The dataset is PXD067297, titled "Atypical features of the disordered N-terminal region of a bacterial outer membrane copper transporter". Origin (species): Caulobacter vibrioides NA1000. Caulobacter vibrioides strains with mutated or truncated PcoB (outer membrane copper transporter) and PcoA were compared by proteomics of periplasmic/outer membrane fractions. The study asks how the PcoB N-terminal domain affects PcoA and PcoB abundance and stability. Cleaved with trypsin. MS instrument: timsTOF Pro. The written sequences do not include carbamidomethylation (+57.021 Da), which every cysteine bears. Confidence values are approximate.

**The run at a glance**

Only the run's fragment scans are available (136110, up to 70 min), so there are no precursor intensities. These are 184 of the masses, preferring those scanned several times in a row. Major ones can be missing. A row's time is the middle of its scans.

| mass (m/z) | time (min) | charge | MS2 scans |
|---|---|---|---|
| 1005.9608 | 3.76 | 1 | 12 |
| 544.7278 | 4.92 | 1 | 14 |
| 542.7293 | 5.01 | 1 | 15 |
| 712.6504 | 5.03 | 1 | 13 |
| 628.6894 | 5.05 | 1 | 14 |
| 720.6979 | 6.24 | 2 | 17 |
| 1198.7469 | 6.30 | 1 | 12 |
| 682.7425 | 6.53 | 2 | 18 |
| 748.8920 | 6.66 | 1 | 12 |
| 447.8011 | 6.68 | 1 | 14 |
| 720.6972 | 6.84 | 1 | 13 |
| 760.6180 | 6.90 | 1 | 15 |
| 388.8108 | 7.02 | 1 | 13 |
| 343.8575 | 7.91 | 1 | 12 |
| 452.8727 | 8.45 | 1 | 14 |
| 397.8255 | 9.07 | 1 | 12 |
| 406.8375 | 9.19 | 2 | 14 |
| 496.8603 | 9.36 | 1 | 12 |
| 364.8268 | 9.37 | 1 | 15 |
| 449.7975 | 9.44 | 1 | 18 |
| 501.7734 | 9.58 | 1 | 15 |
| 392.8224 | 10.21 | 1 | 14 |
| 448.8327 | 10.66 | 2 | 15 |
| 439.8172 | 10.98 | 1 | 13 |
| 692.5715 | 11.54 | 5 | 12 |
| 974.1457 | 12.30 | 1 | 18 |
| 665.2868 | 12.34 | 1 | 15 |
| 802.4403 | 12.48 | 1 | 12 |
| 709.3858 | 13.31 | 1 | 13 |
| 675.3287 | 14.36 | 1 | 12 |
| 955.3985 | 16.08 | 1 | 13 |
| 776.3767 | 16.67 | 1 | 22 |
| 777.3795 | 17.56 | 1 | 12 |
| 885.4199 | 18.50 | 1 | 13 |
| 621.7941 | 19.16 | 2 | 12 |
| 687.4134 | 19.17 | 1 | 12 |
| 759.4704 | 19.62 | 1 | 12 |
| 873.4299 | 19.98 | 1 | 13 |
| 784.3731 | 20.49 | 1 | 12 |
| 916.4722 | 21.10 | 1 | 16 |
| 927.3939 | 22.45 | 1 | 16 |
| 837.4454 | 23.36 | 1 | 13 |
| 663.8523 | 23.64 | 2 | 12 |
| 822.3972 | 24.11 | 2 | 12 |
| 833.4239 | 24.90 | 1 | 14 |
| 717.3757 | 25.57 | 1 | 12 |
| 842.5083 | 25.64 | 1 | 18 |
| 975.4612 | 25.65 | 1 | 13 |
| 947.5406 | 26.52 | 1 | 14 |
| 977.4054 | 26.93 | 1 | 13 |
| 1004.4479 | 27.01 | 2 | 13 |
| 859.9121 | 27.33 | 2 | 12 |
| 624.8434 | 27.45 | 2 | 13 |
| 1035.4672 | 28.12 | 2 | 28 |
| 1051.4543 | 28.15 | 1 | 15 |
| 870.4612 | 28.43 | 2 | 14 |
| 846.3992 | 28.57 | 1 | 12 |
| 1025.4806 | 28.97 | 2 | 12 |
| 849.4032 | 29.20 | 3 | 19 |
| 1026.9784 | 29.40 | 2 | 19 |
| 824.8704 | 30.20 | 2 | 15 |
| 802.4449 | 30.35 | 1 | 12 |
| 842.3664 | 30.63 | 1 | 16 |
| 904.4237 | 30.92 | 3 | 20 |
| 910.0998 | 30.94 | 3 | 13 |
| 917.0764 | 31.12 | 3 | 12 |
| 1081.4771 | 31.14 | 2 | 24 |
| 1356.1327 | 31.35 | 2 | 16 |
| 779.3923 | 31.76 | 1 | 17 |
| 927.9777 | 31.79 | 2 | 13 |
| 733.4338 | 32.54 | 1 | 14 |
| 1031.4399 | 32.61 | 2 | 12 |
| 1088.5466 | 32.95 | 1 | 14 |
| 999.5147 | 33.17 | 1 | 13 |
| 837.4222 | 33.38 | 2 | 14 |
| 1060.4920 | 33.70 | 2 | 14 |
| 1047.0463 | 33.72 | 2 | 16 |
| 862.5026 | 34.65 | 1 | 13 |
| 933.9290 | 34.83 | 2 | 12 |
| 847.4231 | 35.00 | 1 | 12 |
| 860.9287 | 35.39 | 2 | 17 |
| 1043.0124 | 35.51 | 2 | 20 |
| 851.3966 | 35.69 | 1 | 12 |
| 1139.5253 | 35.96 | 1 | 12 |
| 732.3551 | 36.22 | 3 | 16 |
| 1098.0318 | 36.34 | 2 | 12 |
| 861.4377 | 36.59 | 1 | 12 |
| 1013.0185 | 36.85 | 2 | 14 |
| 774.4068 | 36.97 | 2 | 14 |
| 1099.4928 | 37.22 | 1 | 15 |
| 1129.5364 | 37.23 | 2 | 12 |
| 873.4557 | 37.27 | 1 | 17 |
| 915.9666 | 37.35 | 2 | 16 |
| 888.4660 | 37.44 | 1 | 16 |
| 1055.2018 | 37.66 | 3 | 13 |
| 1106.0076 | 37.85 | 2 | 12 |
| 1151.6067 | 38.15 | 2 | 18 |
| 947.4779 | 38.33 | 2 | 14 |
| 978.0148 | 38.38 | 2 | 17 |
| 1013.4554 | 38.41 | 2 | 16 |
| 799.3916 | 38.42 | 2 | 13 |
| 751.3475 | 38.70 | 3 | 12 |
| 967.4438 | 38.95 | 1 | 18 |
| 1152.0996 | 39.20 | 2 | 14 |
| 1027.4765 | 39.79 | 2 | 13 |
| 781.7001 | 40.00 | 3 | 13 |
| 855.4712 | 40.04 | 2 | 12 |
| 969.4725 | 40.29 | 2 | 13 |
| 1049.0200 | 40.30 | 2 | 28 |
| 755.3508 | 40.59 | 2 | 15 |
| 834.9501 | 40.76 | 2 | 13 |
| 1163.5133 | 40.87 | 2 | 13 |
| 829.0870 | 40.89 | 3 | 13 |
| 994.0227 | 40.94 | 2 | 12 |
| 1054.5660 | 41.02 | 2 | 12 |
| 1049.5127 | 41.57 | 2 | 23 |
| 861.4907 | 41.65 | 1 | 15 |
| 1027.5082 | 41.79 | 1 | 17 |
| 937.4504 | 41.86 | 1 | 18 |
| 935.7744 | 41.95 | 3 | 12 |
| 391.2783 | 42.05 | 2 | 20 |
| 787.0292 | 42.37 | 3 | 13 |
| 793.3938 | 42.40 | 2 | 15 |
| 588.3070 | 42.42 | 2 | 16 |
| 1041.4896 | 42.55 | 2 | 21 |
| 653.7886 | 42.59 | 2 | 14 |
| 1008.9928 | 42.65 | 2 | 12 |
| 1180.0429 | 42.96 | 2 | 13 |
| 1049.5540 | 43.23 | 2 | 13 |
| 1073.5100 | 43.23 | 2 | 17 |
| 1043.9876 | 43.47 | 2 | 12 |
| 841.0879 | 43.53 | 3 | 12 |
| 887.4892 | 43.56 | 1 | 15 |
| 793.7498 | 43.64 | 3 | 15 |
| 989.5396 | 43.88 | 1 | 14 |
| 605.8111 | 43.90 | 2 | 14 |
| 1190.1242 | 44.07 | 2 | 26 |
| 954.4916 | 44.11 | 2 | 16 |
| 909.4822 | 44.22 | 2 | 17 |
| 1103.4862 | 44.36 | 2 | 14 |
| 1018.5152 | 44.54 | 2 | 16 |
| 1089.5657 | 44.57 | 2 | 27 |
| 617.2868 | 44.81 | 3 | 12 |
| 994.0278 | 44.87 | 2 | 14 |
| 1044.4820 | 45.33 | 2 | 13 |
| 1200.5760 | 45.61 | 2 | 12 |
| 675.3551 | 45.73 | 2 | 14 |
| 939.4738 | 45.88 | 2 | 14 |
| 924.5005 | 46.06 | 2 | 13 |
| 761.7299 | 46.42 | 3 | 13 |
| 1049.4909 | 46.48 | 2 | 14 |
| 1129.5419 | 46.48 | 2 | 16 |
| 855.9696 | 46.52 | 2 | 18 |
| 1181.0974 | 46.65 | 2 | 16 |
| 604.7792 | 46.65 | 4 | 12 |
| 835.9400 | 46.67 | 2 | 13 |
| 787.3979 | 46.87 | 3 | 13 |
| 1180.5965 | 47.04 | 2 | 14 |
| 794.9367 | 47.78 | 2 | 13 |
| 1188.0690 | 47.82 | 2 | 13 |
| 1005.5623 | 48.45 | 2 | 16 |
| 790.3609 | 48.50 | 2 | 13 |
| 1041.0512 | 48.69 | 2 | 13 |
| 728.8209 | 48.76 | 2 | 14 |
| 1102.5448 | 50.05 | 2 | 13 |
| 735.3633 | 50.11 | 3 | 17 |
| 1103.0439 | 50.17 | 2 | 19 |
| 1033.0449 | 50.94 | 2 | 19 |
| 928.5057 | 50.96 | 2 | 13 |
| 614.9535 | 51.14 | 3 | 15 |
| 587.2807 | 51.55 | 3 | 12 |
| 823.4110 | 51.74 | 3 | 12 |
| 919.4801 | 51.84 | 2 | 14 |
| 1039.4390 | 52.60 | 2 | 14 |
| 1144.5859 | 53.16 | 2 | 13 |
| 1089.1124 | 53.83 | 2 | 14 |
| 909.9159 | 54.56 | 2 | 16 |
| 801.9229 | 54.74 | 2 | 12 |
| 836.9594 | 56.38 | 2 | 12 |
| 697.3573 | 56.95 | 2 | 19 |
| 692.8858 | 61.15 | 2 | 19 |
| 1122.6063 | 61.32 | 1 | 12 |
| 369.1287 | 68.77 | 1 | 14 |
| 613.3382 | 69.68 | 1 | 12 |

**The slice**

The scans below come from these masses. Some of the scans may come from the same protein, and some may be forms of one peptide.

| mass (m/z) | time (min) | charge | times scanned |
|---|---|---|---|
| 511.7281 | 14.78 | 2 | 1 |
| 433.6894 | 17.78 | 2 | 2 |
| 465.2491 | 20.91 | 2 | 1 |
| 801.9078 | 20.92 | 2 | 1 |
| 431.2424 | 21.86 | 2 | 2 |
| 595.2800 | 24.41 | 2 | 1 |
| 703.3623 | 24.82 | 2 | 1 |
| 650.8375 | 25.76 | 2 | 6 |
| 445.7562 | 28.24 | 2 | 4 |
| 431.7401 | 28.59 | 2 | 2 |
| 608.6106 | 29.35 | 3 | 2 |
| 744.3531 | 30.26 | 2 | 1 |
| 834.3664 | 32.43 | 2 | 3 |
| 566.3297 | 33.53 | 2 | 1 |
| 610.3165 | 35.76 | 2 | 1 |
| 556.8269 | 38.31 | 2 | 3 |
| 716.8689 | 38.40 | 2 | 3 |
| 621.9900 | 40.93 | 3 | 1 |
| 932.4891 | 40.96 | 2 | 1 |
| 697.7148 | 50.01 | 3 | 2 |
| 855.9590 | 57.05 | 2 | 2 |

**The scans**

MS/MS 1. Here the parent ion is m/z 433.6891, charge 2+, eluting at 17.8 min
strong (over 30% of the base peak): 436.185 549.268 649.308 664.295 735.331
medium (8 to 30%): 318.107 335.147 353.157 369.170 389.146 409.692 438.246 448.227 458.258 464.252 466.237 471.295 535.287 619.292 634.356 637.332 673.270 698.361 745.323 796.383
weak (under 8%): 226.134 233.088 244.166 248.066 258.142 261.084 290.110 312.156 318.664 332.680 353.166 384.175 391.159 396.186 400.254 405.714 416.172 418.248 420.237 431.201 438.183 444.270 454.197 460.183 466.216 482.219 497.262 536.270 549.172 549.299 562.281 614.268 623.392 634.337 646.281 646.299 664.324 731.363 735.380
Annotation: {"y2-H2O+": 258.14, "internal-DLC": 389.15, "y3+": 436.19, "internal-ADLC": 460.18, "y4+": 549.27, "y5-H2O+": 646.28, "y5+": 664.30, "y6+": 735.33}
Peptide: MADLCEK
Assignment confidence: very high, 98%
Lower-ranked matches: nothing close
Source protein: UDP-glucose 6-dehydrogenase (CCNA_02464, A0A0H3C951)

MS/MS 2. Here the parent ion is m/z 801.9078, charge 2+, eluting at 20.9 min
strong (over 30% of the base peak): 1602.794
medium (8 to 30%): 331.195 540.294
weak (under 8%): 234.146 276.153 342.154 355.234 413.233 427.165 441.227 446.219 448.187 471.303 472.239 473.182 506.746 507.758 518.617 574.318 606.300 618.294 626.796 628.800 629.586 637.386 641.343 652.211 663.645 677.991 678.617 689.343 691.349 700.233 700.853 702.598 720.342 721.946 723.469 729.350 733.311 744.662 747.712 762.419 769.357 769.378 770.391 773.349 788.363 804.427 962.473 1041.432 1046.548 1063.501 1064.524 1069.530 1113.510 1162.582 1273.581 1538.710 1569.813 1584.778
Annotation: {"y2+": 234.15, "y3+": 331.20, "b3+": 342.15, "b4+": 441.23, "y4+": 446.22, "internal-IDKD": 472.24, "b5+": 540.29, "y5+": 574.32, "b6+": 641.34, "y6+": 689.34, "y12-NH3++": 691.35, "b13-NH3++": 720.34, "y8+": 962.47, "y9+": 1063.50, "y10+": 1162.58, "parent+": 1602.79}
Peptide: FGHVVTCIDKDPSK
Assignment confidence: high, 90%
Lower-ranked matches: nothing close
Source protein: UDP-glucose 6-dehydrogenase (CCNA_02464, A0A0H3C951)

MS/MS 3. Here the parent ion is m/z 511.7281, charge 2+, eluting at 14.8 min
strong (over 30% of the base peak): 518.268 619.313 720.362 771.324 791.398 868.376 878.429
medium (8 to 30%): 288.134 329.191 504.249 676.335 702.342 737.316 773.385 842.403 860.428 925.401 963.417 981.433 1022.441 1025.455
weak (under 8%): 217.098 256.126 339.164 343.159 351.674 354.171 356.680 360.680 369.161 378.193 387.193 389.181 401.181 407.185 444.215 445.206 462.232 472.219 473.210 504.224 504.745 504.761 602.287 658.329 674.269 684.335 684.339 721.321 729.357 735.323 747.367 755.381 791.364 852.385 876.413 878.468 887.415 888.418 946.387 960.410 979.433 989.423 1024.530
Annotation: {"y3+": 329.19, "y4+": 444.22, "y6+": 674.27, "y7+": 771.32, "y8+": 868.38, "y9+": 925.40}
Peptide: PGPPDDDGPR
Assignment confidence: high, 90%
Lower-ranked matches: nothing close
Source protein: EF-hand domain protein (CCNA_01238, A0A0H3C8Y9)

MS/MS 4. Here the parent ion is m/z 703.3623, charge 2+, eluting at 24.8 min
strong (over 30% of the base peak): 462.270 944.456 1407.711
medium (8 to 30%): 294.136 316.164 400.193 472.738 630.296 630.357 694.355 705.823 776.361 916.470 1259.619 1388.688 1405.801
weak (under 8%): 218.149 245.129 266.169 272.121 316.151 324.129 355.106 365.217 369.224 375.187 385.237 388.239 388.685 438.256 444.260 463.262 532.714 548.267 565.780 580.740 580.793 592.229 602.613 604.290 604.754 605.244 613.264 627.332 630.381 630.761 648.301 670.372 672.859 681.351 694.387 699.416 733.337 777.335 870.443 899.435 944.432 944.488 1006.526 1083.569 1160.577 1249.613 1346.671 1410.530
Annotation: {"y2+": 218.15, "internal-PF": 245.13, "internal-APF": 316.16, "y3+": 365.22, "b6++": 388.69, "b3+": 400.19, "y4-H2O+": 444.26, "y4+": 462.27, "b8++": 472.74, "b5-H2O+": 630.30, "y6+": 630.36, "b5+": 648.30, "parent-H2O++": 694.36, "b6+": 776.36, "b8+": 944.46, "y9+": 1006.53, "y11+": 1249.61, "b11+": 1259.62}
Peptide: RQDFTQPAPFAK
Assignment confidence: very high, 99%
Lower-ranked matches: nothing close
Source protein: DUF1353 domain-containing protein (CCNA_00218, A0A0H3C324)

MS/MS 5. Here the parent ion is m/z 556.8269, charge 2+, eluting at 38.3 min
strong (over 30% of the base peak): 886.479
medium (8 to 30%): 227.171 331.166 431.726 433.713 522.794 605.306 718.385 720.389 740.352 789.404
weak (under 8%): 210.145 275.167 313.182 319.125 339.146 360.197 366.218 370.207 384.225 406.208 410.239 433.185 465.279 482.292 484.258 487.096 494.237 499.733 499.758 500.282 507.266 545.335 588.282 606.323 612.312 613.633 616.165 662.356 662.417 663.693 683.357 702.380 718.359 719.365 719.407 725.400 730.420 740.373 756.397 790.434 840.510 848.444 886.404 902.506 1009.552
Annotation: {"b2+": 227.17, "y3+": 275.17, "internal-ALQ": 313.18, "y4+": 406.21, "internal-PALQ": 410.24, "y10++": 500.28, "y6-NH3+": 588.28, "y6+": 605.31, "internal-PALQAM": 612.31, "y7+": 718.39, "y9+": 886.48}
Peptide: ILPALQAMGAK
Assignment confidence: very high, 99%
Lower-ranked matches: nothing close
Source protein: UDP-glucose 6-dehydrogenase (CCNA_02464, A0A0H3C951)

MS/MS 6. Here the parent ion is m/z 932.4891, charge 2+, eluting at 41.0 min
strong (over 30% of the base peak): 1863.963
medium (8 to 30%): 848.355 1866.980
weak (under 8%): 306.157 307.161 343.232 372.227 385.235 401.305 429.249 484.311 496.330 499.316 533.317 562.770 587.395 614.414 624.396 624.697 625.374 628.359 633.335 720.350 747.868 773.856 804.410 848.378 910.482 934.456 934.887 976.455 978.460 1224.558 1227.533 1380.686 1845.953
Annotation: {"y2+": 306.16, "b5+": 484.31, "y7+": 848.36, "y8+": 976.46, "y10+": 1224.56, "parent+": 1863.96}
Peptide: TIGVLGVTFKPNTDDMR
Assignment confidence: high, 90%
Lower-ranked matches: nothing close
Source protein: UDP-glucose 6-dehydrogenase (CCNA_02464, A0A0H3C951)

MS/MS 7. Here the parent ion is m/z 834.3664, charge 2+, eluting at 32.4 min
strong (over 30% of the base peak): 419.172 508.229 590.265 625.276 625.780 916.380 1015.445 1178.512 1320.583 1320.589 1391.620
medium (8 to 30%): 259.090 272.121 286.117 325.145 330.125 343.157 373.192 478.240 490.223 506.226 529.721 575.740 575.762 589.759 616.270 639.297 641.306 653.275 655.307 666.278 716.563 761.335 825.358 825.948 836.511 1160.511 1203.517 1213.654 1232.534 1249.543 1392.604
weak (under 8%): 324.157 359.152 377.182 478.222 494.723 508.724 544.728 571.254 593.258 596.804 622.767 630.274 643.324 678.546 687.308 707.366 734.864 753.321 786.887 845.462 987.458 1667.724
Annotation: {"y2-H2O+": 259.09, "y3-H2O+": 330.13, "internal-YAAA": 377.18, "y4+": 419.17, "b10++": 508.23, "b11++": 589.76, "b11++ 13C": 590.27, "b12-H2O++": 616.27, "b12++": 625.28, "b12++ 13C": 625.78, "y6+": 653.28, "b7+": 666.28, "b14-H2O++": 687.31, "b8+": 753.32, "parent-H2O++": 825.36, "b9+": 916.38, "b10+": 1015.45, "b11-H2O+": 1160.51, "b11+": 1178.51, "b12+": 1249.54, "b13+": 1320.58, "b14+": 1391.62, "parent+": 1667.72}
Peptide: GDGHADLSYVYAAAEE
Assignment confidence: very high, 99%
Lower-ranked matches: nothing close
Source protein: UDP-glucose 6-dehydrogenase (CCNA_02464, A0A0H3C951)

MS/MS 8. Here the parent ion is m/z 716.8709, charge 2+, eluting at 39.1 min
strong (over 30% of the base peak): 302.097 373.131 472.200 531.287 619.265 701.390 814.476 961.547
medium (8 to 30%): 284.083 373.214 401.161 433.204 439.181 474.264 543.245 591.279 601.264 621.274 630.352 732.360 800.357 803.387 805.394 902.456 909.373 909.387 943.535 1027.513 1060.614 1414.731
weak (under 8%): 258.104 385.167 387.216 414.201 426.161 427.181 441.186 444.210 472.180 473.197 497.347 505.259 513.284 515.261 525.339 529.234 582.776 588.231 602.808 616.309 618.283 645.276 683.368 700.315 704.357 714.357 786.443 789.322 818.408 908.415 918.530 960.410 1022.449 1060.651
Annotation: {"b3-H2O+": 284.08, "b3+": 302.10, "b4+": 373.13, "y3+": 373.21, "internal-DAVF": 433.20, "a5+": 444.21, "b5+": 472.20, "y4+": 474.26, "y5-H2O+": 513.28, "y5+": 531.29, "b6-H2O+": 601.26, "b6+": 619.27, "y6+": 630.35, "y7-H2O+": 683.37, "y7+": 701.39, "a7+": 704.36, "b7+": 732.36, "b8+": 803.39, "y8+": 814.48, "b9+": 902.46, "y9-H2O+": 943.54, "y9+": 961.55, "y10+": 1060.61}
Peptide: DADAVFIAVGTPTR
Assignment confidence: very high, 99%
Lower-ranked matches: nothing close
Source protein: UDP-glucose 6-dehydrogenase (CCNA_02464, A0A0H3C951)

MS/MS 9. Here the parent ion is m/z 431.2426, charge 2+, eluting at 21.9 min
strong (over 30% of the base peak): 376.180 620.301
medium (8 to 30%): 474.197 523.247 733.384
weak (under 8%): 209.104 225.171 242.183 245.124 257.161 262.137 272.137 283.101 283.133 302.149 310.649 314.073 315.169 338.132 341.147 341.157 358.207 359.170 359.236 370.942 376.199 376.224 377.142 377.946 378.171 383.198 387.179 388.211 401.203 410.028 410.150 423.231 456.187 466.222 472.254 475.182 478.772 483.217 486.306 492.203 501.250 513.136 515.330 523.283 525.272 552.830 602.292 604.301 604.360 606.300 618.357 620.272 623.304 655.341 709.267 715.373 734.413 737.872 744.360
Annotation: {"b2+": 242.18, "y2+": 262.14, "internal-PFG": 302.15, "y6++": 310.65, "internal-LPF": 358.21, "internal-PFGG": 359.17, "y4+": 376.18, "internal-FGGD": 377.14, "internal-PFGGD": 474.20, "b4+": 486.31, "y5+": 523.25, "y6-H2O+": 602.29, "y6+": 620.30, "b7+": 715.37, "y7+": 733.38}
Peptide: KLPFGGDK
Assignment confidence: very high, 99%
Lower-ranked matches: nothing close
Source protein: DUF1353 domain-containing protein (CCNA_00218, A0A0H3C324)

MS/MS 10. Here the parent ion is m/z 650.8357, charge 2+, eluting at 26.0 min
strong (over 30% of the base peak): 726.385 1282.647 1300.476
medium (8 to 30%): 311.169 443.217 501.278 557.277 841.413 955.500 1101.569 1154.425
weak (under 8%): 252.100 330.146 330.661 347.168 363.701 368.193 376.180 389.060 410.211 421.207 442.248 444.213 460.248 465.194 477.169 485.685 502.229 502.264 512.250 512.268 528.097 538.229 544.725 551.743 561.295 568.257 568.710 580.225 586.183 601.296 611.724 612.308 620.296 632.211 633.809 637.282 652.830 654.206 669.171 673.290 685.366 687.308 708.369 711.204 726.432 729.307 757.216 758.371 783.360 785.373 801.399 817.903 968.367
Annotation: {"b3-NH3+": 330.15, "b3+": 347.17, "y7++": 363.70, "y8++": 421.21, "b4-H2O+": 442.25, "b4+": 460.25, "y5+": 501.28, "b5-H2O+": 557.28, "y6-NH3+": 612.31, "y7-H2O+": 708.37, "y7+": 726.39, "b7-NH3+": 783.36, "y8+": 841.41, "y10+": 1101.57}
Peptide: QAFIDPQGPTAR
Assignment confidence: moderate, 75%
Lower-ranked matches: anything else - very low, 25%
Source protein: DUF1353 domain-containing protein (CCNA_00218, A0A0H3C324), if the peptide is right

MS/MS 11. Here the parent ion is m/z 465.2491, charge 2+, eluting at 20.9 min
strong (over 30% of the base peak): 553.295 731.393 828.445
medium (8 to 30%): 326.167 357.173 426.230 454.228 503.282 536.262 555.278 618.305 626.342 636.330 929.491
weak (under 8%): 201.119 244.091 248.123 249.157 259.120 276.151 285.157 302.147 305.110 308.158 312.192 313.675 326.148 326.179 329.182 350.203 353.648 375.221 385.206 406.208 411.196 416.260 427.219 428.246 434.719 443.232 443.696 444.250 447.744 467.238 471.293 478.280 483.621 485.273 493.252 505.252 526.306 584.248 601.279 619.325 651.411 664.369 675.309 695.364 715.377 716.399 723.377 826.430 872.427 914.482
Annotation: {"internal-DQ": 244.09, "y2+": 276.15, "b3+": 312.19, "y3+": 375.22, "y7-NH3++": 406.21, "b4+": 427.22, "internal-PLDQ": 454.23, "y4-H2O+": 485.27, "y4+": 503.28, "internal-PLDQV": 553.30, "b5+": 555.28, "y5-NH3+": 601.28, "y5+": 618.31, "b6-H2O+": 636.33, "y6+": 731.39, "y7+": 828.45, "parent+": 929.49}
Peptide: TPLDQVKE
Assignment confidence: very high, 99%
Lower-ranked matches: nothing close
Source protein: DUF1353 domain-containing protein (CCNA_00218, A0A0H3C324)

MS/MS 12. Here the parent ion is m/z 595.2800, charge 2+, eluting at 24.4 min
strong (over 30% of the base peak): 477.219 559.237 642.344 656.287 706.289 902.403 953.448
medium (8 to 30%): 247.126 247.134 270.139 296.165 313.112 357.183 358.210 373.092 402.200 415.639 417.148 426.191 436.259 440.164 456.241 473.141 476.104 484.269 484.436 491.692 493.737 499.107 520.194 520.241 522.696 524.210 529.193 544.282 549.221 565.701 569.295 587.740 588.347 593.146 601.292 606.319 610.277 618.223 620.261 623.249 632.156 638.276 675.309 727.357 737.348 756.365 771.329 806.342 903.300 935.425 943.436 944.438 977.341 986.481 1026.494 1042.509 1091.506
Annotation: {"y2+": 247.13, "b5+": 484.27, "b7+": 642.34, "y7+": 706.29, "y9+": 902.40, "b10+": 943.44, "b11+": 1042.51}
Peptide: STVPVGTGDEVE
Assignment confidence: low, 60%
Lower-ranked matches: anything else - low, 40%
Source protein: UDP-glucose 6-dehydrogenase (CCNA_02464, A0A0H3C951), if the peptide is right

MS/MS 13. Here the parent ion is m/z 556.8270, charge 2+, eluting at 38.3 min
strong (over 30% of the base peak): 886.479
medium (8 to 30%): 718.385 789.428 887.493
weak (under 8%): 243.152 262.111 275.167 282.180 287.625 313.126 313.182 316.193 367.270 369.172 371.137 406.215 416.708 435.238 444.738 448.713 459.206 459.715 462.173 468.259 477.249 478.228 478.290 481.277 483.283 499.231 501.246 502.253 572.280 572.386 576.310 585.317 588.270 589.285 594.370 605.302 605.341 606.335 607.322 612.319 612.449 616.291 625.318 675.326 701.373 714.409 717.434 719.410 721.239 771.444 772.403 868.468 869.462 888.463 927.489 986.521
Same precursor as scan 5 and at about the same time. Shared peaks include that scan's y3+, y4+, y6+, y7+ and y9+.
Annotation: {"y3+": 275.17, "internal-LPA": 282.18, "y4+": 406.22, "y9-NH3++": 435.24, "y5+": 477.25, "internal-PALQA": 481.28, "y6-NH3+": 588.27, "y6+": 605.30, "internal-PALQAM": 612.32, "y7-NH3+": 701.37, "y7+": 718.39, "y8-NH3+": 772.40, "y8+": 789.43, "y9-NH3+": 869.46, "y9+": 886.48}
Peptide: ILPALQAMGAK
Assignment confidence: very high, 99%
Lower-ranked matches: nothing close
Source protein: UDP-glucose 6-dehydrogenase (CCNA_02464, A0A0H3C951)

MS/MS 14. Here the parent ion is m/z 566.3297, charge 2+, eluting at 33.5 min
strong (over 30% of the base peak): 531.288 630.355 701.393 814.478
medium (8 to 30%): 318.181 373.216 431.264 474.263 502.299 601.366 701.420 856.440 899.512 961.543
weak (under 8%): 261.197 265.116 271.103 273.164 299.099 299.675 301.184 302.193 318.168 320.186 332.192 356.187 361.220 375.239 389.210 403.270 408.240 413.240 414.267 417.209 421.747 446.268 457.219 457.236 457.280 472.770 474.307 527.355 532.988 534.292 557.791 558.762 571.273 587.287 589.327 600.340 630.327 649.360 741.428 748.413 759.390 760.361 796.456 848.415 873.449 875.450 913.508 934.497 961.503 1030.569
Compared with scan 8, the neutral mass is about 301.08 Da lighter. Shared peaks include that scan's y3+, y4+, y5+, y6+, y7+, y8+ and y9+. Shifted by that mass: that scan's b6+ to 318.18 (b3+ here), b8+ to 502.30 (b5+ here), b9+ to 601.37 (b6+ here).
Annotation: {"b3+": 318.18, "y3-NH3+": 356.19, "y3+": 373.22, "a4+": 403.27, "b4+": 431.26, "y4-NH3+": 457.24, "y9-NH3++": 472.77, "y4+": 474.26, "a5+": 474.31, "b5+": 502.30, "y5+": 531.29, "b6+": 601.37, "y6+": 630.36, "y7+": 701.39, "b8-H2O+": 741.43, "y8-H2O+": 796.46, "y8+": 814.48, "y9+": 961.54}
Peptide: AVFIAVGTPTR
Assignment confidence: very high, 99%
Lower-ranked matches: nothing close
Source protein: UDP-glucose 6-dehydrogenase (CCNA_02464, A0A0H3C951)

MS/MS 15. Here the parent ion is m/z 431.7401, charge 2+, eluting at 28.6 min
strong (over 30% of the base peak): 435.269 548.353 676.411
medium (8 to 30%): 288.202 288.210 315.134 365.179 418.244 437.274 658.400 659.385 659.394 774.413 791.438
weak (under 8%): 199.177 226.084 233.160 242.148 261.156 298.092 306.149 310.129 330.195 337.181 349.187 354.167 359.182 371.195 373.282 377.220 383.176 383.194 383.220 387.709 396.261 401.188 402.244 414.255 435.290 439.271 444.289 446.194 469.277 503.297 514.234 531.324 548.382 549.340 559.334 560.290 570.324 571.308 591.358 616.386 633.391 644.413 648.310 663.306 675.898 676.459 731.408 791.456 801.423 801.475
Annotation: {"internal-QI": 242.15, "y2+": 288.20, "y5-NH3++": 330.20, "y6-NH3++": 387.71, "y3-NH3+": 418.24, "y3+": 435.27, "y4-NH3+": 531.32, "y4+": 548.35, "y5-NH3+": 659.39, "y5+": 676.41, "y6-NH3+": 774.41, "y6+": 791.44}
Peptide: ADQIFLR
Assignment confidence: very high, 99%
Lower-ranked matches: nothing close
Source protein: DUF1353 domain-containing protein (CCNA_00218, A0A0H3C324)

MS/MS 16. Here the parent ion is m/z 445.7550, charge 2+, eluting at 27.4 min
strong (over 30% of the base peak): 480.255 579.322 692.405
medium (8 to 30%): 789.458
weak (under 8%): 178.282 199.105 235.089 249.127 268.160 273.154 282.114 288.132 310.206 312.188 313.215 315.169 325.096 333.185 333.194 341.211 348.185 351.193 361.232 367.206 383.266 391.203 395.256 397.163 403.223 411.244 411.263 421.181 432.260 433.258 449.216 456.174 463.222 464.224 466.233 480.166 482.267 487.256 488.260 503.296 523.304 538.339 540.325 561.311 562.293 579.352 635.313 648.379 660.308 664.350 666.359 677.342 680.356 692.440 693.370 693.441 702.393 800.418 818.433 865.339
Annotation: {"b2+": 199.11, "b3+": 312.19, "y3+": 333.19, "a4+": 383.27, "b4+": 411.26, "y4-NH3+": 463.22, "y4+": 480.26, "y5-H2O+": 561.31, "y5-NH3+": 562.29, "y5+": 579.32, "y6+": 692.41, "y7+": 789.46}
Peptide: TPIVFTGR
Assignment confidence: very high, 99%
Lower-ranked matches: nothing close
Source protein: UDP-glucose 6-dehydrogenase (CCNA_02464, A0A0H3C951)

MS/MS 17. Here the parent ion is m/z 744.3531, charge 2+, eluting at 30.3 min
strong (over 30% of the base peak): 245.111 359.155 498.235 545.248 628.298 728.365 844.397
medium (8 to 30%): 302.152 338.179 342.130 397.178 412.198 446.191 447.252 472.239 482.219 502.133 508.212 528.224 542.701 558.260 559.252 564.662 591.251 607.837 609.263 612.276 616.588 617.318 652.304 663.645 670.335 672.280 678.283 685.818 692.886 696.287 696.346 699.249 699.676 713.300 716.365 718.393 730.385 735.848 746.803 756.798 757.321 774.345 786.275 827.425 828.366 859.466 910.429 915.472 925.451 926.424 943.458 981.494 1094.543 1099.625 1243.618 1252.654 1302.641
Annotation: {"y2+": 245.11, "y3-NH3+": 342.13, "y3+": 359.16, "y4+": 446.19, "b5+": 498.24, "y5-NH3+": 528.22, "y5+": 545.25, "b6-NH3+": 609.26, "parent-NH3++": 735.85, "b8+": 844.40, "a9+": 915.47, "b9-H2O+": 925.45, "b9-NH3+": 926.42, "b9+": 943.46, "b12+": 1243.62}
Peptide: TNPNAQFAVVSNPE
Assignment confidence: high, 85%
Lower-ranked matches: anything else - very low, 15%
Source protein: UDP-glucose 6-dehydrogenase (CCNA_02464, A0A0H3C951)

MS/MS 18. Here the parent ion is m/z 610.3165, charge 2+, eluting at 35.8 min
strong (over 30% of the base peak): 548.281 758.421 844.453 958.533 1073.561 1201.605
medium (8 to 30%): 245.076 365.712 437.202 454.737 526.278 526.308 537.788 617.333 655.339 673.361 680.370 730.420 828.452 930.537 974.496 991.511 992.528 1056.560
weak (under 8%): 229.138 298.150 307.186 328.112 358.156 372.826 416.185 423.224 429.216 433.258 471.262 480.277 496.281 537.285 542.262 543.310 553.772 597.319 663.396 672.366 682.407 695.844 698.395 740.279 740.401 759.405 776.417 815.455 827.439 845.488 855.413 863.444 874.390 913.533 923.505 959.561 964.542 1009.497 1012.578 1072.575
Annotation: {"y2-NH3+": 245.08, "y3-NH3+": 358.16, "b7++": 423.22, "internal-LYR": 433.26, "b8-NH3++": 471.26, "b4+": 548.28, "y6-NH3+": 655.34, "y6+": 672.37, "a6+": 730.42, "b6-H2O+": 740.40, "b6+": 758.42, "b7-H2O+": 827.44, "y7+": 828.45, "a8+": 930.54, "b8+": 958.53, "y8-NH3+": 974.50, "y8+": 991.51, "b9+": 1072.58}
Peptide: DLYRPLSLNE
Assignment confidence: very high, 99%
Lower-ranked matches: nothing close
Source protein: UDP-glucose 6-dehydrogenase (CCNA_02464, A0A0H3C951)

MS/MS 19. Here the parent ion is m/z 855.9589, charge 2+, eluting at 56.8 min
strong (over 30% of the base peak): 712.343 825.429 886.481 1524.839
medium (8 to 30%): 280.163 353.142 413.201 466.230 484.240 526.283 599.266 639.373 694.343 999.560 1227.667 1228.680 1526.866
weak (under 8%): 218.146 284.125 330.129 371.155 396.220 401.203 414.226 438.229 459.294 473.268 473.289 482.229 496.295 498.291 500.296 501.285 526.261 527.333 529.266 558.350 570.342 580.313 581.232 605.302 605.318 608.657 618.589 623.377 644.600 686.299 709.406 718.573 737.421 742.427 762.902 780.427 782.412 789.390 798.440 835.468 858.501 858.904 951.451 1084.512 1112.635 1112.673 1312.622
Relative to scan 5, this peptide measures about 598.26 Da heavier. Recurring here: that scan's y6+ and y9+. Moved by the same mass: scan 5's b2+ to 825.43 (b8+ here).
Annotation: {"y2+": 218.15, "b3+": 284.13, "b4-H2O+": 353.14, "b4+": 371.16, "internal-PSLD": 413.20, "b5-H2O+": 466.23, "b5+": 484.24, "y10++": 500.30, "internal-PSLDI": 526.28, "b6+": 599.27, "y6+": 605.30, "b7-H2O+": 694.34, "b7+": 712.34, "y16++": 798.44, "b8+": 825.43, "y9+": 886.48, "y10+": 999.56, "y11+": 1112.64, "y12+": 1227.67, "y12+ 13C": 1228.68, "y15+": 1524.84}
Peptide: DAPSLDILPALQAMGAK
Assignment confidence: very high, 99%
Lower-ranked matches: nothing close
Source protein: UDP-glucose 6-dehydrogenase (CCNA_02464, A0A0H3C951)

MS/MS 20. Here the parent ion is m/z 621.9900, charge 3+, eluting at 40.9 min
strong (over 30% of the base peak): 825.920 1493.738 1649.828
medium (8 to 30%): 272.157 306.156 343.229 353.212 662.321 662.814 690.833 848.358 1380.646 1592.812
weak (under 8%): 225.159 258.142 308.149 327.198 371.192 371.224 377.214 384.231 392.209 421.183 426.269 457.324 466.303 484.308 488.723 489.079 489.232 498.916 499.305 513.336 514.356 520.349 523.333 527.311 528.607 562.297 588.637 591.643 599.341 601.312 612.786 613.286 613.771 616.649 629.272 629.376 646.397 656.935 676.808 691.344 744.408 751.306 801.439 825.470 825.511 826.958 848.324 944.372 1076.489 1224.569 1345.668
Same neutral mass as scan 6, in a different charge state and at about the same time. Shared peaks include scan 6's b5+, y2+, y7+ and y10+.
Annotation: {"internal-GVT": 258.14, "b3+": 272.16, "y2+": 306.16, "b4-H2O+": 353.21, "b4+": 371.22, "y3+": 421.18, "b5-H2O+": 466.30, "b5+": 484.31, "y8++": 488.72, "b6-H2O+": 523.33, "y10++": 612.79, "y10++ 13C": 613.29, "y11++": 662.32, "y12++": 690.83, "y6+": 751.31, "y7+": 848.36, "y10+": 1224.57, "y12+": 1380.65, "y13+": 1493.74, "y14+": 1592.81, "y15+": 1649.83}
Peptide: TIGVLGVTFKPNTDDMR
Assignment confidence: very high, 99%
Lower-ranked matches: nothing close
Source protein: UDP-glucose 6-dehydrogenase (CCNA_02464, A0A0H3C951)

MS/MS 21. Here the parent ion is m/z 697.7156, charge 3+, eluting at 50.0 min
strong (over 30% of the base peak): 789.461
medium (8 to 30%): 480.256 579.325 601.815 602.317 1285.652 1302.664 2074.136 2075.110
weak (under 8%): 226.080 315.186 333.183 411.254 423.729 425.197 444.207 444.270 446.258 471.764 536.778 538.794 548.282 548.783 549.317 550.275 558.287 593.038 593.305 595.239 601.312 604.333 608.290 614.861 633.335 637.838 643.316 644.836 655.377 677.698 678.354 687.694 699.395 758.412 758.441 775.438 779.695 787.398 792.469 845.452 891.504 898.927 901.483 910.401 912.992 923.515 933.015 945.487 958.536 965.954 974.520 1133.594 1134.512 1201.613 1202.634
Relative to scan 18, this peptide measures about 871.51 Da heavier. Recurring here: that scan's b4+, b6+ and b8+.
Annotation: {"internal-SLNE": 444.21, "y4+": 480.26, "b4+": 548.28, "y5+": 579.33, "b10++": 601.31, "b6+": 758.41, "y7+": 789.46, "b7+": 845.45, "b8+": 958.54, "y10+": 1133.59, "b10+": 1201.61, "b11-NH3+": 1285.65, "b11+": 1302.66}
Peptide: DLYRPLSLNETPIVFTGR
Assignment confidence: very high, 99%
Lower-ranked matches: nothing close
Source protein: UDP-glucose 6-dehydrogenase (CCNA_02464, A0A0H3C951)

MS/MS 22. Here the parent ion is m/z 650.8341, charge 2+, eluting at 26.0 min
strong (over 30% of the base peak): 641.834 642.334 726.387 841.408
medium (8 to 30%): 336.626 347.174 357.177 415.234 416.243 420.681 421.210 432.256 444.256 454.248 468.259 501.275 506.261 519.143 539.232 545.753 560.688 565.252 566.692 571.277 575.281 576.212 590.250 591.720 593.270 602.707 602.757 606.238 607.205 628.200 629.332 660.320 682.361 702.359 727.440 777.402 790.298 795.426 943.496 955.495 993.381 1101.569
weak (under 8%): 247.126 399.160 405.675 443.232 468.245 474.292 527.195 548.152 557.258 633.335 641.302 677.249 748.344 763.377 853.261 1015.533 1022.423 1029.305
Annotation: {"b3+": 347.17, "y8++": 421.21, "b4-NH3+": 443.23, "y4+": 444.26, "y5+": 501.28, "b5+": 575.28, "y6+": 629.33, "parent-H2O++": 641.83, "parent-H2O++ 13C": 642.33, "y7+": 726.39, "y8+": 841.41, "y10+": 1101.57}
Peptide: QAFIDPQGPTAR
Assignment confidence: very high, 99%
Lower-ranked matches: nothing close
Source protein: DUF1353 domain-containing protein (CCNA_00218, A0A0H3C324)

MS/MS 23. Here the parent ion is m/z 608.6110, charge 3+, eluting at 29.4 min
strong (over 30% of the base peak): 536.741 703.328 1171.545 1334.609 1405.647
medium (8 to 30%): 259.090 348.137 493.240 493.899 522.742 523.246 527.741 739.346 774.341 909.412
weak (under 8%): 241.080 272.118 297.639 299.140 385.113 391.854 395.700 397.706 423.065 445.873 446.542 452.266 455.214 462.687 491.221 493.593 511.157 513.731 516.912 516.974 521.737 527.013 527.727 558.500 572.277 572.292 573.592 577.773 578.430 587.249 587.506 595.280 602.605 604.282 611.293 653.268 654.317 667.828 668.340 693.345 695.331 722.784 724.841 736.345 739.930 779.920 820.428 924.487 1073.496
Compared with scan 7, this peptide measures about 156.09 Da heavier. The peaks in common include that scan's y6+. Moved by the same mass, divided by the ion's charge: that scan's b8+ to 909.41 (b9+ here), b10+ to 1171.55 (b11+ here), b11+ to 1334.61 (b12+ here), b12+ to 1405.65 (b13+ here), b12++ to 703.33 (b13++ here).
Annotation: {"y2-H2O+": 259.09, "b6++": 297.64, "y3+": 348.14, "b9++": 455.21, "b5+": 523.25, "b10-H2O++": 527.74, "b10++": 536.74, "b11-NH3++": 577.77, "parent-H2O+++": 602.61, "y6+": 653.27, "b13++": 703.33, "y14-H2O++": 739.35, "b9+": 909.41, "b11+": 1171.55, "b12+": 1334.61, "b13+": 1405.65}
Peptide: RGDGHADLSYVYAAAEE
Assignment confidence: very high, 99%
Lower-ranked matches: nothing close
Source protein: UDP-glucose 6-dehydrogenase (CCNA_02464, A0A0H3C951)

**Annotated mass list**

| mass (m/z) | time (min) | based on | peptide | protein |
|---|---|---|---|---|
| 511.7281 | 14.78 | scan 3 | PGPPDDDGPR | EF-hand domain protein (A0A0H3C8Y9) |
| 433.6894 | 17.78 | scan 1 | MADLCEK | UDP-glucose 6-dehydrogenase (A0A0H3C951) |
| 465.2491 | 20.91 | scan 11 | TPLDQVKE | DUF1353 domain-containing protein (A0A0H3C324) |
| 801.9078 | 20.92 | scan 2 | FGHVVTCIDKDPSK | UDP-glucose 6-dehydrogenase (A0A0H3C951) |
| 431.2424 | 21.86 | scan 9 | KLPFGGDK | DUF1353 domain-containing protein (A0A0H3C324) |
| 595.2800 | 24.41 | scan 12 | STVPVGTGDEVE (uncertain) | UDP-glucose 6-dehydrogenase (A0A0H3C951), if the peptide is right |
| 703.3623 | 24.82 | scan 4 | RQDFTQPAPFAK | DUF1353 domain-containing protein (A0A0H3C324) |
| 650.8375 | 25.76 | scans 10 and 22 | QAFIDPQGPTAR | DUF1353 domain-containing protein (A0A0H3C324) |
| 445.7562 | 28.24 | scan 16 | TPIVFTGR | UDP-glucose 6-dehydrogenase (A0A0H3C951) |
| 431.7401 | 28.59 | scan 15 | ADQIFLR | DUF1353 domain-containing protein (A0A0H3C324) |
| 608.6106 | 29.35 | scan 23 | RGDGHADLSYVYAAAEE | UDP-glucose 6-dehydrogenase (A0A0H3C951) |
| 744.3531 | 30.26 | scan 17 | TNPNAQFAVVSNPE | UDP-glucose 6-dehydrogenase (A0A0H3C951) |
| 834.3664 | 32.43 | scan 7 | GDGHADLSYVYAAAEE | UDP-glucose 6-dehydrogenase (A0A0H3C951) |
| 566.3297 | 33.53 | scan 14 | AVFIAVGTPTR | UDP-glucose 6-dehydrogenase (A0A0H3C951) |
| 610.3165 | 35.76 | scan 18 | DLYRPLSLNE | UDP-glucose 6-dehydrogenase (A0A0H3C951) |
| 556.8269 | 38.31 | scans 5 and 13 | ILPALQAMGAK | UDP-glucose 6-dehydrogenase (A0A0H3C951) |
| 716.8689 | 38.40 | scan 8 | DADAVFIAVGTPTR | UDP-glucose 6-dehydrogenase (A0A0H3C951) |
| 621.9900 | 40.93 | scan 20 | TIGVLGVTFKPNTDDMR | UDP-glucose 6-dehydrogenase (A0A0H3C951) |
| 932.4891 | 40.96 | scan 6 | TIGVLGVTFKPNTDDMR | UDP-glucose 6-dehydrogenase (A0A0H3C951) |
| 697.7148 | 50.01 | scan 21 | DLYRPLSLNETPIVFTGR | UDP-glucose 6-dehydrogenase (A0A0H3C951) |
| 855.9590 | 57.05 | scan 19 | DAPSLDILPALQAMGAK | UDP-glucose 6-dehydrogenase (A0A0H3C951) |

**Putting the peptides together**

- Scans 1, 2, 5, 6, 7, 8, 13, 14, 16, 17, 18, 19, 20, 21 and 23: 13 peptides of UDP-glucose 6-dehydrogenase (CCNA_02464, A0A0H3C951). These scans cover residues 22-35, 76-106, 138-151, 183-200, 224-230 and 316-349 of its 435 residues. Scan 12 may belong here too.
- Scans 4, 9, 11, 15 and 22: 5 peptides of DUF1353 domain-containing protein (CCNA_00218, A0A0H3C324). These scans cover residues 99-110, 130-136, 176-187 and 231-246 of its 248 residues. Scan 10 may belong here too.